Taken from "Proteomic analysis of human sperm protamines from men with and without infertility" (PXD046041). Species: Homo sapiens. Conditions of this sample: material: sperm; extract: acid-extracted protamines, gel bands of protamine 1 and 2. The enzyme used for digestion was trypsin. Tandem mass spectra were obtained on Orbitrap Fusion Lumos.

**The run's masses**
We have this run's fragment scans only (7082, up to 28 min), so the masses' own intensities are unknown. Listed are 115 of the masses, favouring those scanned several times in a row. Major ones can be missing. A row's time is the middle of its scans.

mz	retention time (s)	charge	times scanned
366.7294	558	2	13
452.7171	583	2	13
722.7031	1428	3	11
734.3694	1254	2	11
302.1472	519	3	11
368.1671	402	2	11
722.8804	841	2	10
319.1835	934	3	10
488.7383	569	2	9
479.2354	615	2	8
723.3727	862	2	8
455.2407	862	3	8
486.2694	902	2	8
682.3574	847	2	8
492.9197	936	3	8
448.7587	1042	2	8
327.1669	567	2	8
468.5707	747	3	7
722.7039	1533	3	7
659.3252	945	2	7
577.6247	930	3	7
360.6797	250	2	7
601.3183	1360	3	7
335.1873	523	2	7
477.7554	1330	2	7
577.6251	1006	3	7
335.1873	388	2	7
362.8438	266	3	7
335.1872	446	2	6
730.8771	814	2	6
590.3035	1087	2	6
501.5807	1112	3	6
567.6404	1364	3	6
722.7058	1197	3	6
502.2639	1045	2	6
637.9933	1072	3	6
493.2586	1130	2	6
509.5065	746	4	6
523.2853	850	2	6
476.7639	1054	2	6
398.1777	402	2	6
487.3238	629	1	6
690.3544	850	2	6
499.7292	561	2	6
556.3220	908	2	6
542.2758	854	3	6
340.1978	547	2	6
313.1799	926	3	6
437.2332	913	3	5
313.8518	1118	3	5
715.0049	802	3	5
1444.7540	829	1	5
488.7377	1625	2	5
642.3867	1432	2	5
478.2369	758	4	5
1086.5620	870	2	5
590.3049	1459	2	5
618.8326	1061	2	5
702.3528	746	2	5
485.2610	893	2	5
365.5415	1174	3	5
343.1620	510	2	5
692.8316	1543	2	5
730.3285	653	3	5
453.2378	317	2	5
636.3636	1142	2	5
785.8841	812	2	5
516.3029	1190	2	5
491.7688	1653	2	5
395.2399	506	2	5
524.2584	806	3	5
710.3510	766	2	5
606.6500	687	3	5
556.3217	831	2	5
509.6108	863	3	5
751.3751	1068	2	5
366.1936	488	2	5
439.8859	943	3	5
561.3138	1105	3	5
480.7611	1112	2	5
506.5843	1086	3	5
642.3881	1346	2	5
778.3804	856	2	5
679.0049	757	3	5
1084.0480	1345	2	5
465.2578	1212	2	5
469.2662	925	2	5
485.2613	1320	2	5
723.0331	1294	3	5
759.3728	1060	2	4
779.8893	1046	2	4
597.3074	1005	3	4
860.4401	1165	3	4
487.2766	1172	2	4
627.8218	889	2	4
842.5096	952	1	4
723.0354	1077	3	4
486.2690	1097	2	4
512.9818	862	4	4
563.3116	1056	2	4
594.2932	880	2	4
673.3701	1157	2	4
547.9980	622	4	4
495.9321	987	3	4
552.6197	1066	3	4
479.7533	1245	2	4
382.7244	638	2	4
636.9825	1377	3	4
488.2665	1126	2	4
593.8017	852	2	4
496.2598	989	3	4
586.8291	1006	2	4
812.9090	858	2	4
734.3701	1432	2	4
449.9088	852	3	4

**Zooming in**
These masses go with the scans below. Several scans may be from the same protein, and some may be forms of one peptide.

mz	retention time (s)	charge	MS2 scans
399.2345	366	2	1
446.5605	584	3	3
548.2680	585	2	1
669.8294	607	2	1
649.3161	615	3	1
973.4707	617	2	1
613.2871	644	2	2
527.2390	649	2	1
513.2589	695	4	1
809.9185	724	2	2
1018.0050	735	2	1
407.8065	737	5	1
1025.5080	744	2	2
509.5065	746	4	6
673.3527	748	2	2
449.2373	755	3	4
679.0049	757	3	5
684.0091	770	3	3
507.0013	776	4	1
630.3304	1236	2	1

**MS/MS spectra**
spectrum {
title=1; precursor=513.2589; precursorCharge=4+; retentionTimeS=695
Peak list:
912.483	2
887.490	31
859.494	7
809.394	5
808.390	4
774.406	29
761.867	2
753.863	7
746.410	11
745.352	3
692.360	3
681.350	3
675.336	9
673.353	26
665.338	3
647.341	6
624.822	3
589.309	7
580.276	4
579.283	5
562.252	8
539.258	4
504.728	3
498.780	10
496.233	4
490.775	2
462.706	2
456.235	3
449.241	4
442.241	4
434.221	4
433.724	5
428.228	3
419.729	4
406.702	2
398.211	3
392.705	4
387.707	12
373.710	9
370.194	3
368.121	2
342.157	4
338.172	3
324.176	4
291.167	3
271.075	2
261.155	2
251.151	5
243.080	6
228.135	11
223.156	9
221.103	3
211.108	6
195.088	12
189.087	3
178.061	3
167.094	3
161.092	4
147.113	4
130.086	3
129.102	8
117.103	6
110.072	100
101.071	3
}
Proposed peptide: VQTSLC[Carbamidomethyl]P[Oxidation]AHQDKLQHGSK
Confidence: 0.30
From: Semenogelin-1 (SEMG1, P04279), if the peptide is right
Fragment ions:
147.113 y1+ +K
291.167 y3+ +GS
428.228 y4+ +H
912.483 y8+
589.309 y10++ +HQ
624.822 y11++ +A
681.350 y12++ +P[Oxidation]
228.135 b2+ +VQ
129.102 y1-H2O+
130.086 y1-NH3+
539.258 y5-NH3+
809.394 y14-NH3++
211.108 b2-NH3+
101.071 immonium Q
110.072 immonium H

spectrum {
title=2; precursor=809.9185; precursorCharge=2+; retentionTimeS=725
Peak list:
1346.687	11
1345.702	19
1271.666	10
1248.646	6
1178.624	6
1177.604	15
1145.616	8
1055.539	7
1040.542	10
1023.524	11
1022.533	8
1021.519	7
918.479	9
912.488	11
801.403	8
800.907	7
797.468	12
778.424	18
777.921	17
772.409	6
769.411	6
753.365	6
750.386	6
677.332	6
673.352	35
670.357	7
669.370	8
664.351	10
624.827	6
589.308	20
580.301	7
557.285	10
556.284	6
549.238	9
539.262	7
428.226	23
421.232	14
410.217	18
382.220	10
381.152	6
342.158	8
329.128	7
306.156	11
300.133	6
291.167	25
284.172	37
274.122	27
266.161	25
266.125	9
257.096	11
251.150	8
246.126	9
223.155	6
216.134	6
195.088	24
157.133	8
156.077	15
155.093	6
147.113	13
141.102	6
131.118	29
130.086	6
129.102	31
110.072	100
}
Proposed peptide: LC[Carbamidomethyl]PAHQDKLQHGSK
Confidence: 0.90
From: Semenogelin-1 (SEMG1, P04279)
Fragment ions:
147.113 y1+ +K
291.167 y3+ +GS
428.226 y4+ +H
556.284 y5+ +Q
669.370 y6+ +L
797.468 y7+ +K
912.488 y8+ +D
1040.542 y9+ +Q
1177.604 y10+ +H
589.308 y10++
1248.646 y11+ +A
624.827 y11++
1345.702 y12+ +P
673.352 y12++
753.365 y13++ +C[Carbamidomethyl]
274.122 b2+ +LC[Carbamidomethyl]
129.102 y1-H2O+
130.086 y1-NH3+
216.134 y2-H2O+
410.217 y4-H2O+
539.262 y5-NH3+
1022.533 y9-H2O+
1023.524 y9-NH3+
580.301 y10-H2O++
664.351 y12-H2O++
246.126 a2+
800.907 precursor-H2O++
801.403 precursor-NH3++
195.088 int. HG
266.125 int. HQ
306.156 int. PAH
329.128 int. C[Carbamidomethyl]PA
381.152 int. HQD
549.238 int. PAHQD
677.332 int. PAHQDK
110.072 immonium H

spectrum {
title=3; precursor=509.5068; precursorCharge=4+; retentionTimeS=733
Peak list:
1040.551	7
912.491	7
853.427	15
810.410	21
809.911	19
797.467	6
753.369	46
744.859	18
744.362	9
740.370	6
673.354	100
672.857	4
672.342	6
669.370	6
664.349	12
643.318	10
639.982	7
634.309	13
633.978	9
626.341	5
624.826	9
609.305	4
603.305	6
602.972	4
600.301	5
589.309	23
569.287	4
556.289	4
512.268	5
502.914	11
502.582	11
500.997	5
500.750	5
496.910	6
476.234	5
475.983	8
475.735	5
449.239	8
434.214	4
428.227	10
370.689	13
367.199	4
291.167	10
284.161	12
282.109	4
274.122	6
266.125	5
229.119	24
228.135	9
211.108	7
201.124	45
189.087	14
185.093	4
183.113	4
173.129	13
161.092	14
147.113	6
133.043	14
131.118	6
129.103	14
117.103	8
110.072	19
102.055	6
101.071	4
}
Against scan 2, this peptide measures about 416.18 Da heavier. Recurring here: that scan's y6+, y7+, y8+, y9+, y10++, y11++, y12++ and y13++.
Proposed peptide: VQ[Deamidated]TSLC[Carbamidomethyl]PAHQDKLQHGSK
Confidence: 0.95
From: Semenogelin-1 (SEMG1, P04279)
Fragment ions:
147.113 y1+ +K
291.167 y3+ +GS
428.227 y4+ +H
556.289 y5+ +Q
669.370 y6+ +L
797.467 y7+ +K
912.491 y8+ +D
1040.551 y9+ +Q
589.309 y10++ +H
624.826 y11++ +A
673.354 y12++ +P
449.239 y12+++
753.369 y13++ +C[Carbamidomethyl]
502.582 y13+++
809.911 y14++ +L
853.427 y15++ +S
569.287 y15+++
602.972 y16+++ +T
229.119 b2+ +VQ[Deamidated]
740.370 b13++
129.103 y1-H2O+
664.349 y12-H2O++
744.362 y13-H2O++
744.859 y13-NH3++
211.108 b2-H2O+
512.268 b5-H2O+
201.124 a2+
161.092 int. TS-CO
189.087 int. TS
266.125 int. HQ
274.122 int. LC[Carbamidomethyl]
434.214 int. PAHQ
101.071 immonium Q
110.072 immonium H
133.043 immonium C(cam)
502.914 y13+++ 13C
603.305 y16+++ 13C
810.410 y14++ 13C

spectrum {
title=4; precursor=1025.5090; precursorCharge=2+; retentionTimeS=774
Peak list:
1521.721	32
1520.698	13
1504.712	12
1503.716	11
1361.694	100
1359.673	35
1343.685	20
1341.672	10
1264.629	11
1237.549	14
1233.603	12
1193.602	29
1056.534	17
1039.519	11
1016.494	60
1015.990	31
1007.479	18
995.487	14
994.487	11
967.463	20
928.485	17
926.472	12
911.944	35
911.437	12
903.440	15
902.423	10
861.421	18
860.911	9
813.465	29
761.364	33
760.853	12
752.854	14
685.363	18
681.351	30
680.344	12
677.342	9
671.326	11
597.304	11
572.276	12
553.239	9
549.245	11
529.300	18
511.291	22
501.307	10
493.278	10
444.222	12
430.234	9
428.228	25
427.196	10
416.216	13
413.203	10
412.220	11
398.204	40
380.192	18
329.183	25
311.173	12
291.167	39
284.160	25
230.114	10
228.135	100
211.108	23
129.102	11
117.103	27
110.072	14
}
Proposed peptide: VQTSLC[Carbamidomethyl]PAHQDKLQH[Oxidation]GSK
Confidence: 0.75
From: Semenogelin-1 (SEMG1, P04279), if the peptide is right
Fragment ions:
291.167 y3+ +GSK
444.222 y4+ +H[Oxidation]
572.276 y5+ +Q
685.363 y6+ +L
813.465 y7+ +K
928.485 y8+ +D
1056.534 y9+ +Q
1193.602 y10+ +H
597.304 y10++
1264.629 y11+ +A
1361.694 y12+ +P
681.351 y12++
1521.721 y13+ +C[Carbamidomethyl]
761.364 y13++
861.421 y15++ +SL
911.944 y16++ +T
228.135 b2+ +VQ
329.183 b3+ +T
416.216 b4+ +S
529.300 b5+ +L
994.487 b9+
1237.549 b11+ +QD
129.102 y1-H2O+
427.196 y4-NH3+
1039.519 y9-NH3+
1343.685 y12-H2O+
1503.716 y13-H2O+
1504.712 y13-NH3+
752.854 y13-NH3++
903.440 y16-NH3++
967.463 y17-NH3++
211.108 b2-NH3+
311.173 b3-H2O+
398.204 b4-H2O+
511.291 b5-H2O+
671.326 b6-H2O+
501.307 a5+
1016.494 precursor-H2O++
230.114 int. QT
549.245 int. PAHQD
110.072 immonium H
995.487 b9+ 13C

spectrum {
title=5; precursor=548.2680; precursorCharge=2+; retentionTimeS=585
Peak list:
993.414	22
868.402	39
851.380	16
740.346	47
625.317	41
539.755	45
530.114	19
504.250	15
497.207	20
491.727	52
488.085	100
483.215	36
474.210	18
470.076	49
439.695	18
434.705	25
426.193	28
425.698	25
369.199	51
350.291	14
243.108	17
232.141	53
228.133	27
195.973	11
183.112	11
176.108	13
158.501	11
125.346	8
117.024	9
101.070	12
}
Proposed peptide: LNQDQQHGR
Confidence: 0.99
From: Semenogelin-1 (SEMG1, P04279)
Fragment ions:
232.141 y2+ +GR
369.199 y3+ +H
625.317 y5+ +QQ
740.346 y6+ +D
868.402 y7+ +Q
434.705 y7++
491.727 y8++ +N
228.133 b2+ +LN
851.380 y7-NH3+
425.698 y7-H2O++
426.193 y7-NH3++
483.215 y8-NH3++
539.755 precursor-NH3++
243.108 int. NQ
101.070 immonium Q

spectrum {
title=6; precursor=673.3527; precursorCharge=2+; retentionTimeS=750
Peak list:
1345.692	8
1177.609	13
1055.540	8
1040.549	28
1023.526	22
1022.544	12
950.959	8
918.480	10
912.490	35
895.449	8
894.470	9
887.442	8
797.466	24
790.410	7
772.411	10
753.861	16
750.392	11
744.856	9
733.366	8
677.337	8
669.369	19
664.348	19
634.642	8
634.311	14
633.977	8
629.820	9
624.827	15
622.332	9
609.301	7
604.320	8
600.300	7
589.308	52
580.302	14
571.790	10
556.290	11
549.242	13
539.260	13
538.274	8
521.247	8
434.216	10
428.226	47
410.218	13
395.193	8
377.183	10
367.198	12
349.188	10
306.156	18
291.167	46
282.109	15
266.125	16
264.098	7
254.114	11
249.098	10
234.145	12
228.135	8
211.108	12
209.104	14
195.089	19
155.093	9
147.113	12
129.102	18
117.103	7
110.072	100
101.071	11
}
Against scan 2, this peptide measures about 273.13 Da lighter. Shared peaks include scan 2's y5+, y6+, y7+, y8+, y9+, y10+, y10++ and y11++.
Proposed peptide: PAHQDKLQHGSK
Confidence: 0.99
From: Semenogelin-1 (SEMG1, P04279)
Fragment ions:
147.113 y1+ +K
234.145 y2+ +S
291.167 y3+ +G
428.226 y4+ +H
556.290 y5+ +Q
669.369 y6+ +L
797.466 y7+ +K
912.490 y8+ +D
1040.549 y9+ +Q
1177.609 y10+ +H
589.308 y10++
624.827 y11++ +A
306.156 b3+ +PAH
434.216 b4+ +Q
549.242 b5+ +D
677.337 b6+ +K
918.480 b8+ +LQ
1055.540 b9+ +H
600.300 b11++ +GS
129.102 y1-H2O+
410.218 y4-H2O+
538.274 y5-H2O+
539.260 y5-NH3+
1022.544 y9-H2O+
1023.526 y9-NH3+
580.302 y10-H2O++
772.411 b7-H2O+
521.247 a5+
664.348 precursor-H2O++
1345.692 precursor+
195.089 int. HG
209.104 int. AH
266.125 int. HQ
101.071 immonium Q
110.072 immonium H

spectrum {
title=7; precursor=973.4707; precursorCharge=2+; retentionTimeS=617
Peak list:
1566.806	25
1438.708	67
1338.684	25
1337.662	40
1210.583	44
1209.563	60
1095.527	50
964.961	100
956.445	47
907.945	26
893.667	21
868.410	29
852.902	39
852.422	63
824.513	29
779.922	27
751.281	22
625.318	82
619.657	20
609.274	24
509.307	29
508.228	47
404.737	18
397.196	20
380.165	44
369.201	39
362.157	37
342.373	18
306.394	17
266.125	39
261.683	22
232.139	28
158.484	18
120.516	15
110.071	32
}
Compared with scan 5, this peptide measures about 850.41 Da heavier. Recurring here: that scan's y2+, y3+, y5+ and y7+.
Proposed peptide: NQHQTKNLNQDQQHGR
Confidence: 0.99
From: Semenogelin-1 (SEMG1, P04279)
Fragment ions:
232.139 y2+ +GR
369.201 y3+ +H
625.318 y5+ +QQ
868.410 y7+ +QD
1095.527 y9+ +LN
1209.563 y10+ +N
1337.662 y11+ +K
1438.708 y12+ +T
852.422 y14++ +HQ
380.165 b3+ +NQH
508.228 b4+ +Q
609.274 b5+ +T
907.945 y15-NH3++
362.157 b3-H2O+
964.961 precursor-NH3++
266.125 int. QH
110.071 immonium H

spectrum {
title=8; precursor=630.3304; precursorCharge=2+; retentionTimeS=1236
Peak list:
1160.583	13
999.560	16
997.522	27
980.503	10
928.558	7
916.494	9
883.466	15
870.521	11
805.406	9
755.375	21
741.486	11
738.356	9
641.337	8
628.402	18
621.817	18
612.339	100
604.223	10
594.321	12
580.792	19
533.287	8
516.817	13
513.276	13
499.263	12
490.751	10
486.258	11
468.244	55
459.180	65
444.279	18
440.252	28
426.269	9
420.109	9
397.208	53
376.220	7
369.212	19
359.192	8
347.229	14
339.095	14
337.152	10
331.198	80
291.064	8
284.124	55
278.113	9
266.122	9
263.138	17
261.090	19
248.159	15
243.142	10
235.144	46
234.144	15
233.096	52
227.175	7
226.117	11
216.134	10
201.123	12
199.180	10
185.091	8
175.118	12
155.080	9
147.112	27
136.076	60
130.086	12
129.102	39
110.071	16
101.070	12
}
Proposed peptide: VYNKNQHQTK
Confidence: 0.99
From: Semenogelin-1 (SEMG1, P04279) (or a close relative)
Fragment ions:
147.112 y1+ +K
248.159 y2+ +T
376.220 y3+ +Q
513.276 y4+ +H
641.337 y5+ +Q
755.375 y6+ +N
883.466 y7+ +K
997.522 y8+ +N
499.263 y8++
1160.583 y9+ +Y
580.792 y9++
263.138 b2+ +VY
129.102 y1-H2O+
130.086 y1-NH3+
359.192 y3-NH3+
738.356 y6-NH3+
980.503 y8-NH3+
490.751 y8-NH3++
235.144 a2+
621.817 precursor-NH3++
101.070 immonium Q
110.071 immonium H
136.076 immonium Y

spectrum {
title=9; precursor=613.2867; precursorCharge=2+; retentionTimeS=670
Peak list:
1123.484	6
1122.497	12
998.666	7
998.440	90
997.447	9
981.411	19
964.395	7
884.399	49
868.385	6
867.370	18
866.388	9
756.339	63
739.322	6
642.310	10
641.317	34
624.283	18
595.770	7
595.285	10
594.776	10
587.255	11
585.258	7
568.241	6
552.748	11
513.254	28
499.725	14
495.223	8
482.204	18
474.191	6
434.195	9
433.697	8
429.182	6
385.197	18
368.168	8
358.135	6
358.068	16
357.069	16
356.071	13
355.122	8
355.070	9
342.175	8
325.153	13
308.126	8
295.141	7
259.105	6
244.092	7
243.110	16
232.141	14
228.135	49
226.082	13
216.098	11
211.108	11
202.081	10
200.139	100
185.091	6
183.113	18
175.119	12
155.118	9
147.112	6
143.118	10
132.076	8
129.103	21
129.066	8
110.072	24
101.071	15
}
Against scan 5, this peptide measures about 130.04 Da heavier. Recurring here: scan 5's y2+. Moved by the same mass, divided by the ion's charge: scan 5's y7+ to 998.440 (y8+ here), y7++ to 499.725 (y8++ here).
Proposed peptide: NLNQDQQH[Oxidation]GR
Confidence: 0.90
From: Semenogelin-1 (SEMG1, P04279)
Fragment ions:
175.119 y1+ +R
232.141 y2+ +G
385.197 y3+ +H[Oxidation]
513.254 y4+ +Q
641.317 y5+ +Q
756.339 y6+ +D
884.399 y7+ +Q
998.440 y8+ +N
499.725 y8++
228.135 b2+ +NL
342.175 b3+ +N
585.258 b5+ +QD
368.168 y3-NH3+
624.283 y5-NH3+
866.388 y7-H2O+
867.370 y7-NH3+
433.697 y7-H2O++
434.195 y7-NH3++
981.411 y8-NH3+
211.108 b2-NH3+
325.153 b3-NH3+
568.241 b5-NH3+
200.139 a2+
216.098 int. QD-CO
243.110 int. NQ
244.092 int. QD
358.135 int. NQD
101.071 immonium Q
110.072 immonium H

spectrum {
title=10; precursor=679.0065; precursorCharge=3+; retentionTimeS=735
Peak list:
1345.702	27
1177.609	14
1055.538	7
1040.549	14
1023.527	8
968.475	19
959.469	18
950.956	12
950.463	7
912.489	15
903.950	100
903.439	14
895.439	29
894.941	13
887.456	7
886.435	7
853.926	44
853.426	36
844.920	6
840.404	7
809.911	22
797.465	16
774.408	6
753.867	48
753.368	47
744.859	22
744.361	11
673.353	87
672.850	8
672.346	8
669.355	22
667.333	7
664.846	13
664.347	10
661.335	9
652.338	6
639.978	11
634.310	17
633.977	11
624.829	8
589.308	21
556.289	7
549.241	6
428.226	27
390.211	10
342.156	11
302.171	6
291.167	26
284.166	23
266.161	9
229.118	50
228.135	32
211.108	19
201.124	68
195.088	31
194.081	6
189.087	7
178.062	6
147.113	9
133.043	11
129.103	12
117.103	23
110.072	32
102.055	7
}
Same neutral mass as scan 3, at another charge and at about the same time. The peaks in common include that scan's y8+, y9+, y10++, y11++, y12++, y13++, y14++ and y15++.
Proposed peptide: VQ[Deamidated]TSLC[Carbamidomethyl]PAHQDKLQHGSK
Confidence: 0.95
From: Semenogelin-1 (SEMG1, P04279)
Fragment ions:
147.113 y1+ +K
291.167 y3+ +GS
428.226 y4+ +H
556.289 y5+ +Q
797.465 y7+ +KL
912.489 y8+ +D
1040.549 y9+ +Q
1177.609 y10+ +H
589.308 y10++
624.829 y11++ +A
1345.702 y12+ +P
673.353 y12++
753.368 y13++ +C[Carbamidomethyl]
809.911 y14++ +L
853.426 y15++ +S
903.950 y16++ +T
968.475 y17++ +Q[Deamidated]
229.118 b2+ +VQ[Deamidated]
129.103 y1-H2O+
652.338 y6-NH3+
1023.527 y9-NH3+
664.347 y12-H2O++
664.846 y12-NH3++
744.361 y13-H2O++
744.859 y13-NH3++
844.920 y15-NH3++
894.941 y16-H2O++
895.439 y16-NH3++
959.469 y17-H2O++
211.108 b2-H2O+
201.124 a2+
302.171 a3+
189.087 int. TS
195.088 int. HG
549.241 int. PAHQD
110.072 immonium H
133.043 immonium C(cam)
753.867 y13++ 13C
853.926 y15++ 13C

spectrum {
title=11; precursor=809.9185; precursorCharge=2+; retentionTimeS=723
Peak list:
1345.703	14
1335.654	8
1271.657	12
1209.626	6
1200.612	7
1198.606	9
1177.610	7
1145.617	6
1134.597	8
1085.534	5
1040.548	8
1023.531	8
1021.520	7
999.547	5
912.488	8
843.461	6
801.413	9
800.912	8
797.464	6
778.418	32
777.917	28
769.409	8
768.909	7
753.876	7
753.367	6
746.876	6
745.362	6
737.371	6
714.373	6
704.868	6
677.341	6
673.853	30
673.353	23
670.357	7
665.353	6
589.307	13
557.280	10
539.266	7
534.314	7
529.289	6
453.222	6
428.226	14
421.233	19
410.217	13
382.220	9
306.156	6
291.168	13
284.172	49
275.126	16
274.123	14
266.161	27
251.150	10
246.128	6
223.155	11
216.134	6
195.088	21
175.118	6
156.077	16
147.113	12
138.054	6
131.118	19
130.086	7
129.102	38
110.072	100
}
The same precursor as scan 2 and at about the same time. The peaks in common include that scan's y7+, y8+, y9+, y10+, y10++, y12+, y12++ and y13++.
Proposed peptide: LC[Carbamidomethyl]PAHQDKLQHGSK
Confidence: 0.90
From: Semenogelin-1 (SEMG1, P04279)
Fragment ions:
147.113 y1+ +K
291.168 y3+ +GS
428.226 y4+ +H
797.464 y7+ +KLQ
912.488 y8+ +D
1040.548 y9+ +Q
1177.610 y10+ +H
589.307 y10++
1345.703 y12+ +PA
673.353 y12++
753.367 y13++ +C[Carbamidomethyl]
274.123 b2+ +LC[Carbamidomethyl]
129.102 y1-H2O+
130.086 y1-NH3+
216.134 y2-H2O+
410.217 y4-H2O+
1023.531 y9-NH3+
246.128 a2+
800.912 precursor-H2O++
306.156 int. PAH
677.341 int. PAHQDK
110.072 immonium H
673.853 y12++ 13C
801.413 precursor-H2O++ 13C

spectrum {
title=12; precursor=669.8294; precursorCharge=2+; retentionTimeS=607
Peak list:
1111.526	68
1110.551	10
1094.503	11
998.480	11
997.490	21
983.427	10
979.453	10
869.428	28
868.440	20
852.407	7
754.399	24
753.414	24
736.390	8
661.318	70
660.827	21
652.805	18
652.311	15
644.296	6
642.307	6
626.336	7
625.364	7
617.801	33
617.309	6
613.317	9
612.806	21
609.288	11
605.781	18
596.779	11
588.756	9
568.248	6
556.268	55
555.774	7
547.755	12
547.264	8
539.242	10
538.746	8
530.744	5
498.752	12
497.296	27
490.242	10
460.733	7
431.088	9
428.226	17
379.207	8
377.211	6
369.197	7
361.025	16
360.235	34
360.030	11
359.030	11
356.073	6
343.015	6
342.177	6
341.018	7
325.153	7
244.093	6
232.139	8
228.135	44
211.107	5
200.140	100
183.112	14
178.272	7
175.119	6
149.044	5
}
Against scan 5, the neutral mass is about 243.12 Da heavier. Moved by the same mass, divided by the ion's charge: that scan's y5+ to 868.440 (y7+ here), y7+ to 1111.526 (y9+ here), y7++ to 556.268 (y9++ here).
Proposed peptide: NLNQ[Deamidated]DQQHGRK
Confidence: 0.65
Runners-up: NLNQDQQ[Deamidated]HGRK (confidence 0.20); NLNQDQ[Deamidated]QHGRK (confidence 0.10)
From: Semenogelin-1 (SEMG1, P04279)
Fragment ions (top candidate):
360.235 y3+ +GRK
497.296 y4+ +H
753.414 y6+ +QQ
377.211 y6++
868.440 y7+ +D
997.490 y8+ +Q[Deamidated]
1111.526 y9+ +N
556.268 y9++
612.806 y10++ +L
228.135 b2+ +NL
342.177 b3+ +N
596.779 b10++
736.390 y6-NH3+
490.242 y8-H2O++
1094.503 y9-NH3+
547.264 y9-H2O++
547.755 y9-NH3++
211.107 b2-NH3+
325.153 b3-NH3+
200.140 a2+
660.827 precursor-H2O++
661.318 precursor-NH3++
244.093 int. NQ[Deamidated]

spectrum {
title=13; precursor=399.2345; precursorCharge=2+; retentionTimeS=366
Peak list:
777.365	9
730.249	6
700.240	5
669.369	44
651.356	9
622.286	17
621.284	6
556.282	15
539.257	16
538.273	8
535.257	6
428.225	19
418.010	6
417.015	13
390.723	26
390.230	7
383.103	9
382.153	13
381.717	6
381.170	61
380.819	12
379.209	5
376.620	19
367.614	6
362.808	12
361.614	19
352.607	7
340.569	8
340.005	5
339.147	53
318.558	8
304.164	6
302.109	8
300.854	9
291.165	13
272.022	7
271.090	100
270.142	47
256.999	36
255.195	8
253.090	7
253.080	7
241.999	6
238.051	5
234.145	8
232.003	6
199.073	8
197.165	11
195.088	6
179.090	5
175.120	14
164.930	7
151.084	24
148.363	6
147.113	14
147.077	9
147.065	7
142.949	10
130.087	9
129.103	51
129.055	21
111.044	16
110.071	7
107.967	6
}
Against scan 6, this peptide measures about 548.24 Da lighter. Recurring here: scan 6's y1+, y2+, y3+, y4+, y5+ and y6+.
Proposed peptide: KLQHGSK
Confidence: 0.99
From: Semenogelin-1 (SEMG1, P04279)
Fragment ions:
147.113 y1+ +K
234.145 y2+ +S
291.165 y3+ +G
428.225 y4+ +H
556.282 y5+ +Q
669.369 y6+ +L
651.356 b6+
129.103 y1-H2O+
130.087 y1-NH3+
538.273 y5-H2O+
539.257 y5-NH3+
390.230 precursor-H2O++
390.723 precursor-NH3++
379.209 int. LQH
110.071 immonium H

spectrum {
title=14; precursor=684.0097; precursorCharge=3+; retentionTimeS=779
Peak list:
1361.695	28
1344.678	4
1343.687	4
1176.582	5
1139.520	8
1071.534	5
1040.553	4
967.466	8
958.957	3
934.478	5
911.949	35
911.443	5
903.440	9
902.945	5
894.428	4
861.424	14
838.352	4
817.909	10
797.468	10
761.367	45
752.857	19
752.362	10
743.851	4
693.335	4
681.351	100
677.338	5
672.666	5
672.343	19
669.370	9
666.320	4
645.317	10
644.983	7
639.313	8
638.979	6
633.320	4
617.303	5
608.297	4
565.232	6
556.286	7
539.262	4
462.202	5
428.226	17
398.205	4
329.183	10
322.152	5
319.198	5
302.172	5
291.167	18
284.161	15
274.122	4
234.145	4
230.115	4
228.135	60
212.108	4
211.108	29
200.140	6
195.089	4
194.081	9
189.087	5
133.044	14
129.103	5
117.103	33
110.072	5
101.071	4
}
Against scan 3, this peptide measures about 15.01 Da heavier. Recurring here: scan 3's y3+, y4+, y5+, y6+, y7+ and y9+.
Proposed peptide: VQTSLC[Carbamidomethyl]PAH[Oxidation]QDKLQHGSK
Confidence: 0.65
Runners-up: VQTSLC[Carbamidomethyl]P[Oxidation]AHQDKLQHGSK (confidence 0.10)
From: Semenogelin-1 (SEMG1, P04279), if the peptide is right
Fragment ions (top candidate):
234.145 y2+ +SK
291.167 y3+ +G
428.226 y4+ +H
556.286 y5+ +Q
669.370 y6+ +L
797.468 y7+ +K
1040.553 y9+ +QD
1361.695 y12+ +PAH[Oxidation]
681.351 y12++
761.367 y13++ +C[Carbamidomethyl]
817.909 y14++ +L
861.424 y15++ +S
911.949 y16++ +T
608.297 y16+++
228.135 b2+ +VQ
329.183 b3+ +T
129.103 y1-H2O+
539.262 y5-NH3+
1176.582 y10-NH3+
1343.687 y12-H2O+
1344.678 y12-NH3+
672.343 y12-H2O++
752.362 y13-H2O++
752.857 y13-NH3++
902.945 y16-H2O++
903.440 y16-NH3++
967.466 y17-NH3++
211.108 b2-NH3+
398.205 b4-H2O+
200.140 a2+
189.087 int. TS
195.089 int. HG
230.115 int. QT
274.122 int. LC[Carbamidomethyl]
284.161 int. TSL-H2O
302.172 int. TSL
322.152 int. PAH[Oxidation]
462.202 int. TSLC[Carbamidomethyl]
693.335 int. PAH[Oxidation]QDK
101.071 immonium Q
110.072 immonium H
133.044 immonium C(cam)

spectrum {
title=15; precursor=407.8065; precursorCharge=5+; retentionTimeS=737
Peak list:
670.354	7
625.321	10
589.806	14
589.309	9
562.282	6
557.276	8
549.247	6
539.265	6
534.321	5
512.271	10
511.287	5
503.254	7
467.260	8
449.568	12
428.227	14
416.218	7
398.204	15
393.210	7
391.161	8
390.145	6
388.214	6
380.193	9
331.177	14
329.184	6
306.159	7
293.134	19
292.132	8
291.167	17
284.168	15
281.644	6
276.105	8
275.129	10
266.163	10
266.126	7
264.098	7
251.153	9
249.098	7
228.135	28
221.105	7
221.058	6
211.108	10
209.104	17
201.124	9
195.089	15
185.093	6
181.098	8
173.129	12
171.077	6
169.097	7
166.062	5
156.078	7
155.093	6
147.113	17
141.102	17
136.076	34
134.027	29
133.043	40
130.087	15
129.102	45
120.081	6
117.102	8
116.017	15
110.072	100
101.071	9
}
Same neutral mass as scan 10, in a different charge state and at about the same time. A modification may sit on another residue here, which would move the fragments between the two sites. The peaks in common include that scan's y1+, y3+ and y4+.
Proposed peptide: VQTSLC[Carbamidomethyl]PAHQDKLQ[Deamidated]HGSK
Confidence: 0.98
From: Semenogelin-1 (SEMG1, P04279)
Fragment ions:
147.113 y1+ +K
291.167 y3+ +GS
428.227 y4+ +H
557.276 y5+ +Q[Deamidated]
670.354 y6+ +L
589.806 y10++
625.321 y11++ +A
449.568 y12+++ +P
228.135 b2+ +VQ
329.184 b3+ +T
416.218 b4+ +S
129.102 y1-H2O+
130.087 y1-NH3+
539.265 y5-H2O+
211.108 b2-NH3+
398.204 b4-H2O+
511.287 b5-H2O+
512.271 b5-NH3+
306.159 int. PAH
380.193 int. LQ[Deamidated]H
549.247 int. PAHQD
101.071 immonium Q
110.072 immonium H
133.043 immonium C(cam)

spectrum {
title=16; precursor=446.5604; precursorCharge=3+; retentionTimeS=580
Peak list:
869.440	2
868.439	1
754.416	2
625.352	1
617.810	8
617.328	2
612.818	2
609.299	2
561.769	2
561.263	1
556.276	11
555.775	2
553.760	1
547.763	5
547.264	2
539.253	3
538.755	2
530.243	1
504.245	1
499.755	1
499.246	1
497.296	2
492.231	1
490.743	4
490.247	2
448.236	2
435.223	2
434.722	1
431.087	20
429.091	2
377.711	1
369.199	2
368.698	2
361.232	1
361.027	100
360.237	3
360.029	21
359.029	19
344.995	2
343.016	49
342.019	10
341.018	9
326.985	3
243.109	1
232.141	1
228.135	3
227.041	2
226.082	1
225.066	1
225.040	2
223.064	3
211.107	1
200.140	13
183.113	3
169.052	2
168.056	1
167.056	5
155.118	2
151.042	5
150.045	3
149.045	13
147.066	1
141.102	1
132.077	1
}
Compared with scan 9, this peptide measures about 112.10 Da heavier. Recurring here: scan 9's b2+. Shifted by that mass, divided by the ion's charge: that scan's y3+ to 497.296 (y4+ here), y4+ to 625.352 (y5+ here), y6+ to 868.439 (y7+ here), y8++ to 555.775 (y9++ here).
Proposed peptide: NLNQDQQHGRK
Confidence: 0.90
From: Semenogelin-1 (SEMG1, P04279)
Fragment ions:
360.237 y3+ +GRK
497.296 y4+ +H
625.352 y5+ +Q
868.439 y7+ +DQ
434.722 y7++
555.775 y9++ +NQ
228.135 b2+ +NL
368.698 y6-NH3++
547.264 y9-NH3++
211.107 b2-NH3+
200.140 a2+

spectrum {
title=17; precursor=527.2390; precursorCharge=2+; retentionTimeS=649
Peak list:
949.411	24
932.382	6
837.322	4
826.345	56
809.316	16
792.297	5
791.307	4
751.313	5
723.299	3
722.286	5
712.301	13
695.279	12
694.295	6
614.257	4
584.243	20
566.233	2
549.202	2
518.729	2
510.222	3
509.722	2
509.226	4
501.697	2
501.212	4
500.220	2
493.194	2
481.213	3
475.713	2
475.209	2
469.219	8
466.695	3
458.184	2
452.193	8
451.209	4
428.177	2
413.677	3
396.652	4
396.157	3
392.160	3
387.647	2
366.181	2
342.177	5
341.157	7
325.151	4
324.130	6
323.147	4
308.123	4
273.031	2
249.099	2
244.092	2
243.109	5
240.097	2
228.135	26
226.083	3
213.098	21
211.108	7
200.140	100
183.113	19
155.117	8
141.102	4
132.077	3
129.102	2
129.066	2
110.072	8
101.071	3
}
Against scan 16, this peptide measures about 284.20 Da lighter. Shared peaks include that scan's b2+. Shifted by that mass, divided by the ion's charge: scan 16's y4+ to 213.098 (y2+ here), y5+ to 341.157 (y3+ here), y7+ to 584.243 (y5+ here), y9++ to 413.677 (y7++ here).
Proposed peptide: NLNQDQQHG
Confidence: 0.99
From: Semenogelin-1 (SEMG1, P04279)
Fragment ions:
213.098 y2+ +HG
341.157 y3+ +Q
469.219 y4+ +Q
584.243 y5+ +D
712.301 y6+ +Q
826.345 y7+ +N
413.677 y7++
228.135 b2+ +NL
342.177 b3+ +N
323.147 y3-H2O+
324.130 y3-NH3+
451.209 y4-H2O+
452.193 y4-NH3+
566.233 y5-H2O+
694.295 y6-H2O+
695.279 y6-NH3+
809.316 y7-NH3+
211.108 b2-NH3+
325.151 b3-NH3+
481.213 b8-NH3++
200.140 a2+
518.729 precursor-NH3++
243.109 int. NQ
244.092 int. QD
101.071 immonium Q
110.072 immonium H

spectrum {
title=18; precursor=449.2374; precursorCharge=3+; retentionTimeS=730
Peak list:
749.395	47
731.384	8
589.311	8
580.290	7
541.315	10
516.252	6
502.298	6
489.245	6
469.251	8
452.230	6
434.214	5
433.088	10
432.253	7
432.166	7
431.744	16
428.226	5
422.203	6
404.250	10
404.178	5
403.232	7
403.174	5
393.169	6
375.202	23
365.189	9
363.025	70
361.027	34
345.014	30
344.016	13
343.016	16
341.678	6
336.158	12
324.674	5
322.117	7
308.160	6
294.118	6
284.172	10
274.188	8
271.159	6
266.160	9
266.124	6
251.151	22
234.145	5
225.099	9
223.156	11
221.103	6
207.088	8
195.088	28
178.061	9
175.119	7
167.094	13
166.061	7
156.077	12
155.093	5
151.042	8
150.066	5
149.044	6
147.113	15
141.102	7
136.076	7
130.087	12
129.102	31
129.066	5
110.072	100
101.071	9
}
The same neutral mass as scan 6, at another charge and at about the same time. Shared peaks include scan 6's b4+, y1+, y2+, y4+ and y10++.
Proposed peptide: PAHQDKLQHGSK
Confidence: 0.70
From: Semenogelin-1 (SEMG1, P04279), if the peptide is right
Fragment ions:
147.113 y1+ +K
234.145 y2+ +S
428.226 y4+ +HG
589.311 y10++
434.214 b4+
129.102 y1-H2O+
130.087 y1-NH3+
141.102 a2+
101.071 immonium Q
110.072 immonium H

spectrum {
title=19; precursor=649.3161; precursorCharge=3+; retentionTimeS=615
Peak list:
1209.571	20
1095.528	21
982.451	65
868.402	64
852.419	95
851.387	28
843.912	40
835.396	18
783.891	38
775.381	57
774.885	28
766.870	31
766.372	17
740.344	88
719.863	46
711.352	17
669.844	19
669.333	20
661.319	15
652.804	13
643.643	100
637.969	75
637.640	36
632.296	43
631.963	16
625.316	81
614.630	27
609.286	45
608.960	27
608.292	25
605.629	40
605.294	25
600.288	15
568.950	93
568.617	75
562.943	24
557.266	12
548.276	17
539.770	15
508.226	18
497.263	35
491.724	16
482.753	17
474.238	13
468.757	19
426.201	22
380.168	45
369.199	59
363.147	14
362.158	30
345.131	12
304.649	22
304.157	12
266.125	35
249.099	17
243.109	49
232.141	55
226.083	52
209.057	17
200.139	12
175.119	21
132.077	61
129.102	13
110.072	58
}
Same neutral mass as scan 7, at another charge and at about the same time. Recurring here: scan 7's b4+, y2+, y3+, y5+, y7+, y9+, y10+ and y14++.
Proposed peptide: NQHQTKNLNQDQQHGR
Confidence: 0.99
From: Semenogelin-1 (SEMG1, P04279)
Fragment ions:
175.119 y1+ +R
232.141 y2+ +G
369.199 y3+ +H
497.263 y4+ +Q
625.316 y5+ +Q
740.344 y6+ +D
868.402 y7+ +Q
982.451 y8+ +N
491.724 y8++
1095.528 y9+ +L
1209.571 y10+ +N
605.294 y10++
669.333 y11++ +K
719.863 y12++ +T
783.891 y13++ +Q
852.419 y14++ +H
568.617 y14+++
243.109 b2+ +NQ
380.168 b3+ +H
508.226 b4+ +Q
482.753 b8++
539.770 b9++ +N
661.319 b11++ +QD
608.292 y5-NH3+
304.649 y5-NH3++
711.352 y12-NH3++
774.885 y13-H2O++
775.381 y13-NH3++
843.912 y14-NH3++
226.083 b2-NH3+
362.158 b3-H2O+
474.238 b8-NH3++
652.804 b11-NH3++
643.643 precursor-NH3+++
266.125 int. QH
110.072 immonium H
568.950 y14+++ 13C

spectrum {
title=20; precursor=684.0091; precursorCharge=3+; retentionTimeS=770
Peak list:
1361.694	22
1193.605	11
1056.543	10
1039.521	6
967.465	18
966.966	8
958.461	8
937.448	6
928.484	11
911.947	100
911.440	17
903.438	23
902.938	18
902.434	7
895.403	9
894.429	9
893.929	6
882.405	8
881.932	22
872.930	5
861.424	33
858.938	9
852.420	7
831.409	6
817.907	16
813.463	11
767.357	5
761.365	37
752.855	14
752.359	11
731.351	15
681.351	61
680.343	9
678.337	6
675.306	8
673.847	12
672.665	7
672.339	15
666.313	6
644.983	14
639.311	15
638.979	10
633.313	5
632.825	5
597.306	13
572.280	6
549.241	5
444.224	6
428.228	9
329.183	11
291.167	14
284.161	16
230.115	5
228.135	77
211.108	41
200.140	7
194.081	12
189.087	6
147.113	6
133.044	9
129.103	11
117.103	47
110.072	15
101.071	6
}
Relative to scan 15, the neutral mass is about 15.01 Da heavier. Shared peaks include that scan's b2+, b3+, y1+ and y3+. Moved by the same mass, divided by the ion's charge: that scan's y5+ to 572.280, y10++ to 597.306, y11++ to 632.825.
Proposed peptide: VQTSLC[Carbamidomethyl]PAHQDKLQH[Oxidation]GSK
Confidence: 0.70
From: Semenogelin-1 (SEMG1, P04279), if the peptide is right
Fragment ions:
147.113 y1+ +K
291.167 y3+ +GS
444.224 y4+ +H[Oxidation]
572.280 y5+ +Q
813.463 y7+ +KL
928.484 y8+ +D
1056.543 y9+ +Q
1193.605 y10+ +H
597.306 y10++
632.825 y11++ +A
1361.694 y12+ +P
681.351 y12++
761.365 y13++ +C[Carbamidomethyl]
817.907 y14++ +L
861.424 y15++ +S
911.947 y16++ +T
228.135 b2+ +VQ
329.183 b3+ +T
129.103 y1-H2O+
1039.521 y9-NH3+
672.339 y12-H2O++
752.359 y13-H2O++
752.855 y13-NH3++
852.420 y15-H2O++
902.938 y16-H2O++
903.438 y16-NH3++
966.966 y17-H2O++
967.465 y17-NH3++
211.108 b2-NH3+
200.140 a2+
678.337 precursor-NH3+++
189.087 int. TS
230.115 int. QT
549.241 int. PAHQD
101.071 immonium Q
110.072 immonium H
133.044 immonium C(cam)

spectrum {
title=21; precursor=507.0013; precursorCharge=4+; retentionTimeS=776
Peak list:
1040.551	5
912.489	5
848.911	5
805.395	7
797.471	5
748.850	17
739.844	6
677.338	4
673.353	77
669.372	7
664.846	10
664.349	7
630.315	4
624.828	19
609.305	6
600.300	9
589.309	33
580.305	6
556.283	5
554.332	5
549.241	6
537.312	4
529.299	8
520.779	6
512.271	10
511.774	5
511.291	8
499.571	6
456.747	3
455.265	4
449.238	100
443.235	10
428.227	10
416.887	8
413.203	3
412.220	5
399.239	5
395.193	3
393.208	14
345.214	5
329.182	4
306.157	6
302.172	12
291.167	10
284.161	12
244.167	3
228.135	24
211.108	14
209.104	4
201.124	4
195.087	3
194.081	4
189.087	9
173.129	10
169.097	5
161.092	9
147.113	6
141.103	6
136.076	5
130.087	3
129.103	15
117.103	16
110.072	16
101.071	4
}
Relative to scan 15, this peptide measures about 10.02 Da lighter. The peaks in common include that scan's b2+, b3+, y1+, y3+ and y4+.
Proposed peptide: VQTSLC[Trioxidation]PAHQDKLQHGSK
Confidence: 0.90
From: Semenogelin-1 (SEMG1, P04279)
Fragment ions:
147.113 y1+ +K
291.167 y3+ +GS
428.227 y4+ +H
556.283 y5+ +Q
669.372 y6+ +L
797.471 y7+ +K
399.239 y7++
912.489 y8+ +D
456.747 y8++
1040.551 y9+ +Q
520.779 y9++
589.309 y10++ +H
393.208 y10+++
624.828 y11++ +A
416.887 y11+++
673.353 y12++ +P
449.238 y12+++
748.850 y13++ +C[Trioxidation]
499.571 y13+++
805.395 y14++ +L
848.911 y15++ +S
228.135 b2+ +VQ
329.182 b3+ +T
529.299 b5+ +SL
129.103 y1-H2O+
130.087 y1-NH3+
511.774 y9-H2O++
580.305 y10-H2O++
664.349 y12-H2O++
664.846 y12-NH3++
739.844 y13-H2O++
211.108 b2-NH3+
511.291 b5-H2O+
512.271 b5-NH3+
141.103 int. PA-CO
161.092 int. TS-CO
169.097 int. PA
173.129 int. SL-CO
189.087 int. TS
195.087 int. HG
201.124 int. SL
209.104 int. AH
284.161 int. TSL-H2O
302.172 int. TSL
306.157 int. PAH
549.241 int. PAHQD
677.338 int. PAHQDK
101.071 immonium Q
110.072 immonium H

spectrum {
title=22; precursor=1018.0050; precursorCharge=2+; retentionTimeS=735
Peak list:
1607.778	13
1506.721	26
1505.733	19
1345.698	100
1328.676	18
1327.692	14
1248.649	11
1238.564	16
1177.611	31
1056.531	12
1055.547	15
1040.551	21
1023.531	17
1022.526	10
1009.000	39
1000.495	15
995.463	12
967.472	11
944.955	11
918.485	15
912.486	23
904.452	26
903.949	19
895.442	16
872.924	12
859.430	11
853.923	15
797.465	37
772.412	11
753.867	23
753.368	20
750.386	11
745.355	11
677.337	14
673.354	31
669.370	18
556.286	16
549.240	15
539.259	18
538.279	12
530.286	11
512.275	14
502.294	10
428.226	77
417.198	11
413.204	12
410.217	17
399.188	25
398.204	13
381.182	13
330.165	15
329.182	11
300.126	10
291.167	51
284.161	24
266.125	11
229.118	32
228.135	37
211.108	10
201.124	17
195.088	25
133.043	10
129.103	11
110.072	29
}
Proposed peptide: VQ[Deamidated]TSLC[Carbamidomethyl]PAHQDKLQHGSK
Confidence: 0.45
From: Semenogelin-1 (SEMG1, P04279), if the peptide is right
Fragment ions:
291.167 y3+ +GSK
428.226 y4+ +H
556.286 y5+ +Q
669.370 y6+ +L
797.465 y7+ +K
912.486 y8+ +D
1040.551 y9+ +Q
1177.611 y10+ +H
1248.649 y11+ +A
1345.698 y12+ +P
673.354 y12++
1505.733 y13+ +C[Carbamidomethyl]
753.368 y13++
903.949 y16++ +TSL
229.118 b2+ +VQ[Deamidated]
330.165 b3+ +T
417.198 b4+ +S
530.286 b5+ +L
995.463 b9+
1607.778 b14+
872.924 b15++ +H
944.955 b17++ +GS
129.103 y1-H2O+
410.217 y4-H2O+
538.279 y5-H2O+
539.259 y5-NH3+
1023.531 y9-NH3+
1327.692 y12-H2O+
1328.676 y12-NH3+
895.442 y16-NH3++
211.108 b2-H2O+
399.188 b4-H2O+
512.275 b5-H2O+
201.124 a2+
967.472 a9+
1009.000 precursor-H2O++
195.088 int. HG
266.125 int. HQ
549.240 int. PAHQD
677.337 int. PAHQDK
110.072 immonium H
133.043 immonium C(cam)
753.867 y13++ 13C
904.452 y16++ 13C

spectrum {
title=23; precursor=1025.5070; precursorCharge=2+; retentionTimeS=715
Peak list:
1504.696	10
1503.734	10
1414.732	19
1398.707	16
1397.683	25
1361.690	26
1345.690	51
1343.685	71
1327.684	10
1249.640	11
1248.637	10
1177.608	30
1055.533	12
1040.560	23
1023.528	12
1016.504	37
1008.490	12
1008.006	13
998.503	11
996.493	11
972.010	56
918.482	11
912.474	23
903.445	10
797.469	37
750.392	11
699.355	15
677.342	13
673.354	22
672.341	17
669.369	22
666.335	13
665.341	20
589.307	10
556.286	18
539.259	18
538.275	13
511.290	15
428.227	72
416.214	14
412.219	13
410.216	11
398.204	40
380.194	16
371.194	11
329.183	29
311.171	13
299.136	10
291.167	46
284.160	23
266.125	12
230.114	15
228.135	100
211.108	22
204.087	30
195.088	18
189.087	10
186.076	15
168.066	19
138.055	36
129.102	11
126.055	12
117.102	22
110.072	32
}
Against scan 3, the neutral mass is about 15.00 Da heavier. Recurring here: that scan's y3+, y4+, y5+, y6+, y7+, y9+ and y10++.
Proposed peptide: VQTSLC[Carbamidomethyl]P[Oxidation]AHQDKLQHGSK
Confidence: 0.75
From: Semenogelin-1 (SEMG1, P04279), if the peptide is right
Fragment ions:
291.167 y3+ +GSK
428.227 y4+ +H
556.286 y5+ +Q
669.369 y6+ +L
797.469 y7+ +K
1040.560 y9+ +QD
1177.608 y10+ +H
589.307 y10++
1248.637 y11+ +A
1361.690 y12+ +P[Oxidation]
228.135 b2+ +VQ
329.183 b3+ +T
416.214 b4+ +S
129.102 y1-H2O+
410.216 y4-H2O+
538.275 y5-H2O+
539.259 y5-NH3+
1023.528 y9-NH3+
1343.685 y12-H2O+
672.341 y12-H2O++
1503.734 y13-H2O+
1504.696 y13-NH3+
903.445 y16-NH3++
211.108 b2-NH3+
311.171 b3-H2O+
398.204 b4-H2O+
511.290 b5-H2O+
1016.504 precursor-H2O++
189.087 int. TS
195.088 int. HG
230.114 int. QT
266.125 int. HQ
110.072 immonium H
1249.640 y11+ 13C

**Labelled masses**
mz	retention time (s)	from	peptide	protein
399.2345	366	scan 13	KLQHGSK	SEMG1
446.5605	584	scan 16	NLNQDQQHGRK	SEMG1
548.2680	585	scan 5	LNQDQQHGR	SEMG1
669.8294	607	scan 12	NLNQ[Deamidated]DQQHGRK (site uncertain)	SEMG1
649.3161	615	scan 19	NQHQTKNLNQDQQHGR	SEMG1
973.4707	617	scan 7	NQHQTKNLNQDQQHGR	SEMG1
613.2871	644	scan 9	NLNQDQQH[Oxidation]GR	SEMG1
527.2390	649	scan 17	NLNQDQQHG	SEMG1
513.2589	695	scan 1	VQTSLC[Carbamidomethyl]P[Oxidation]AHQDKLQHGSK (only a guess)	SEMG1, if the peptide is right
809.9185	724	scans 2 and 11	LC[Carbamidomethyl]PAHQDKLQHGSK	SEMG1
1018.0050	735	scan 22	VQ[Deamidated]TSLC[Carbamidomethyl]PAHQDKLQHGSK (only a guess)	SEMG1, if the peptide is right
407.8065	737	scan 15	VQTSLC[Carbamidomethyl]PAHQDKLQ[Deamidated]HGSK	SEMG1
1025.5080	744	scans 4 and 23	VQTSLC[Carbamidomethyl]PAHQDKLQH[Oxidation]GSK (uncertain)	SEMG1, if the peptide is right
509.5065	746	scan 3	VQ[Deamidated]TSLC[Carbamidomethyl]PAHQDKLQHGSK	SEMG1
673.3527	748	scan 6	PAHQDKLQHGSK	SEMG1
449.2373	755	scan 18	PAHQDKLQHGSK (uncertain)	SEMG1, if the peptide is right
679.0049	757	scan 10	VQ[Deamidated]TSLC[Carbamidomethyl]PAHQDKLQHGSK	SEMG1
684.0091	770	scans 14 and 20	VQTSLC[Carbamidomethyl]PAHQDKLQH[Oxidation]GSK (uncertain)	SEMG1, if the peptide is right
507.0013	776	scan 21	VQTSLC[Trioxidation]PAHQDKLQHGSK	SEMG1
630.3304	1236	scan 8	VYNKNQHQTK	SEMG1 (or a close relative)

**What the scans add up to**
- Scans 2, 3, 5, 6, 7, 8, 9, 10, 11, 12, 13, 15, 16, 17, 19 and 21: 10 peptides of Semenogelin-1 (SEMG1, P04279). These scans cover residues 234-251 and 262-282 of its 462 residues. 1 of the peptides could also come from a close relative. Scans 1, 4, 14, 18, 20, 22 and 23 may belong here too.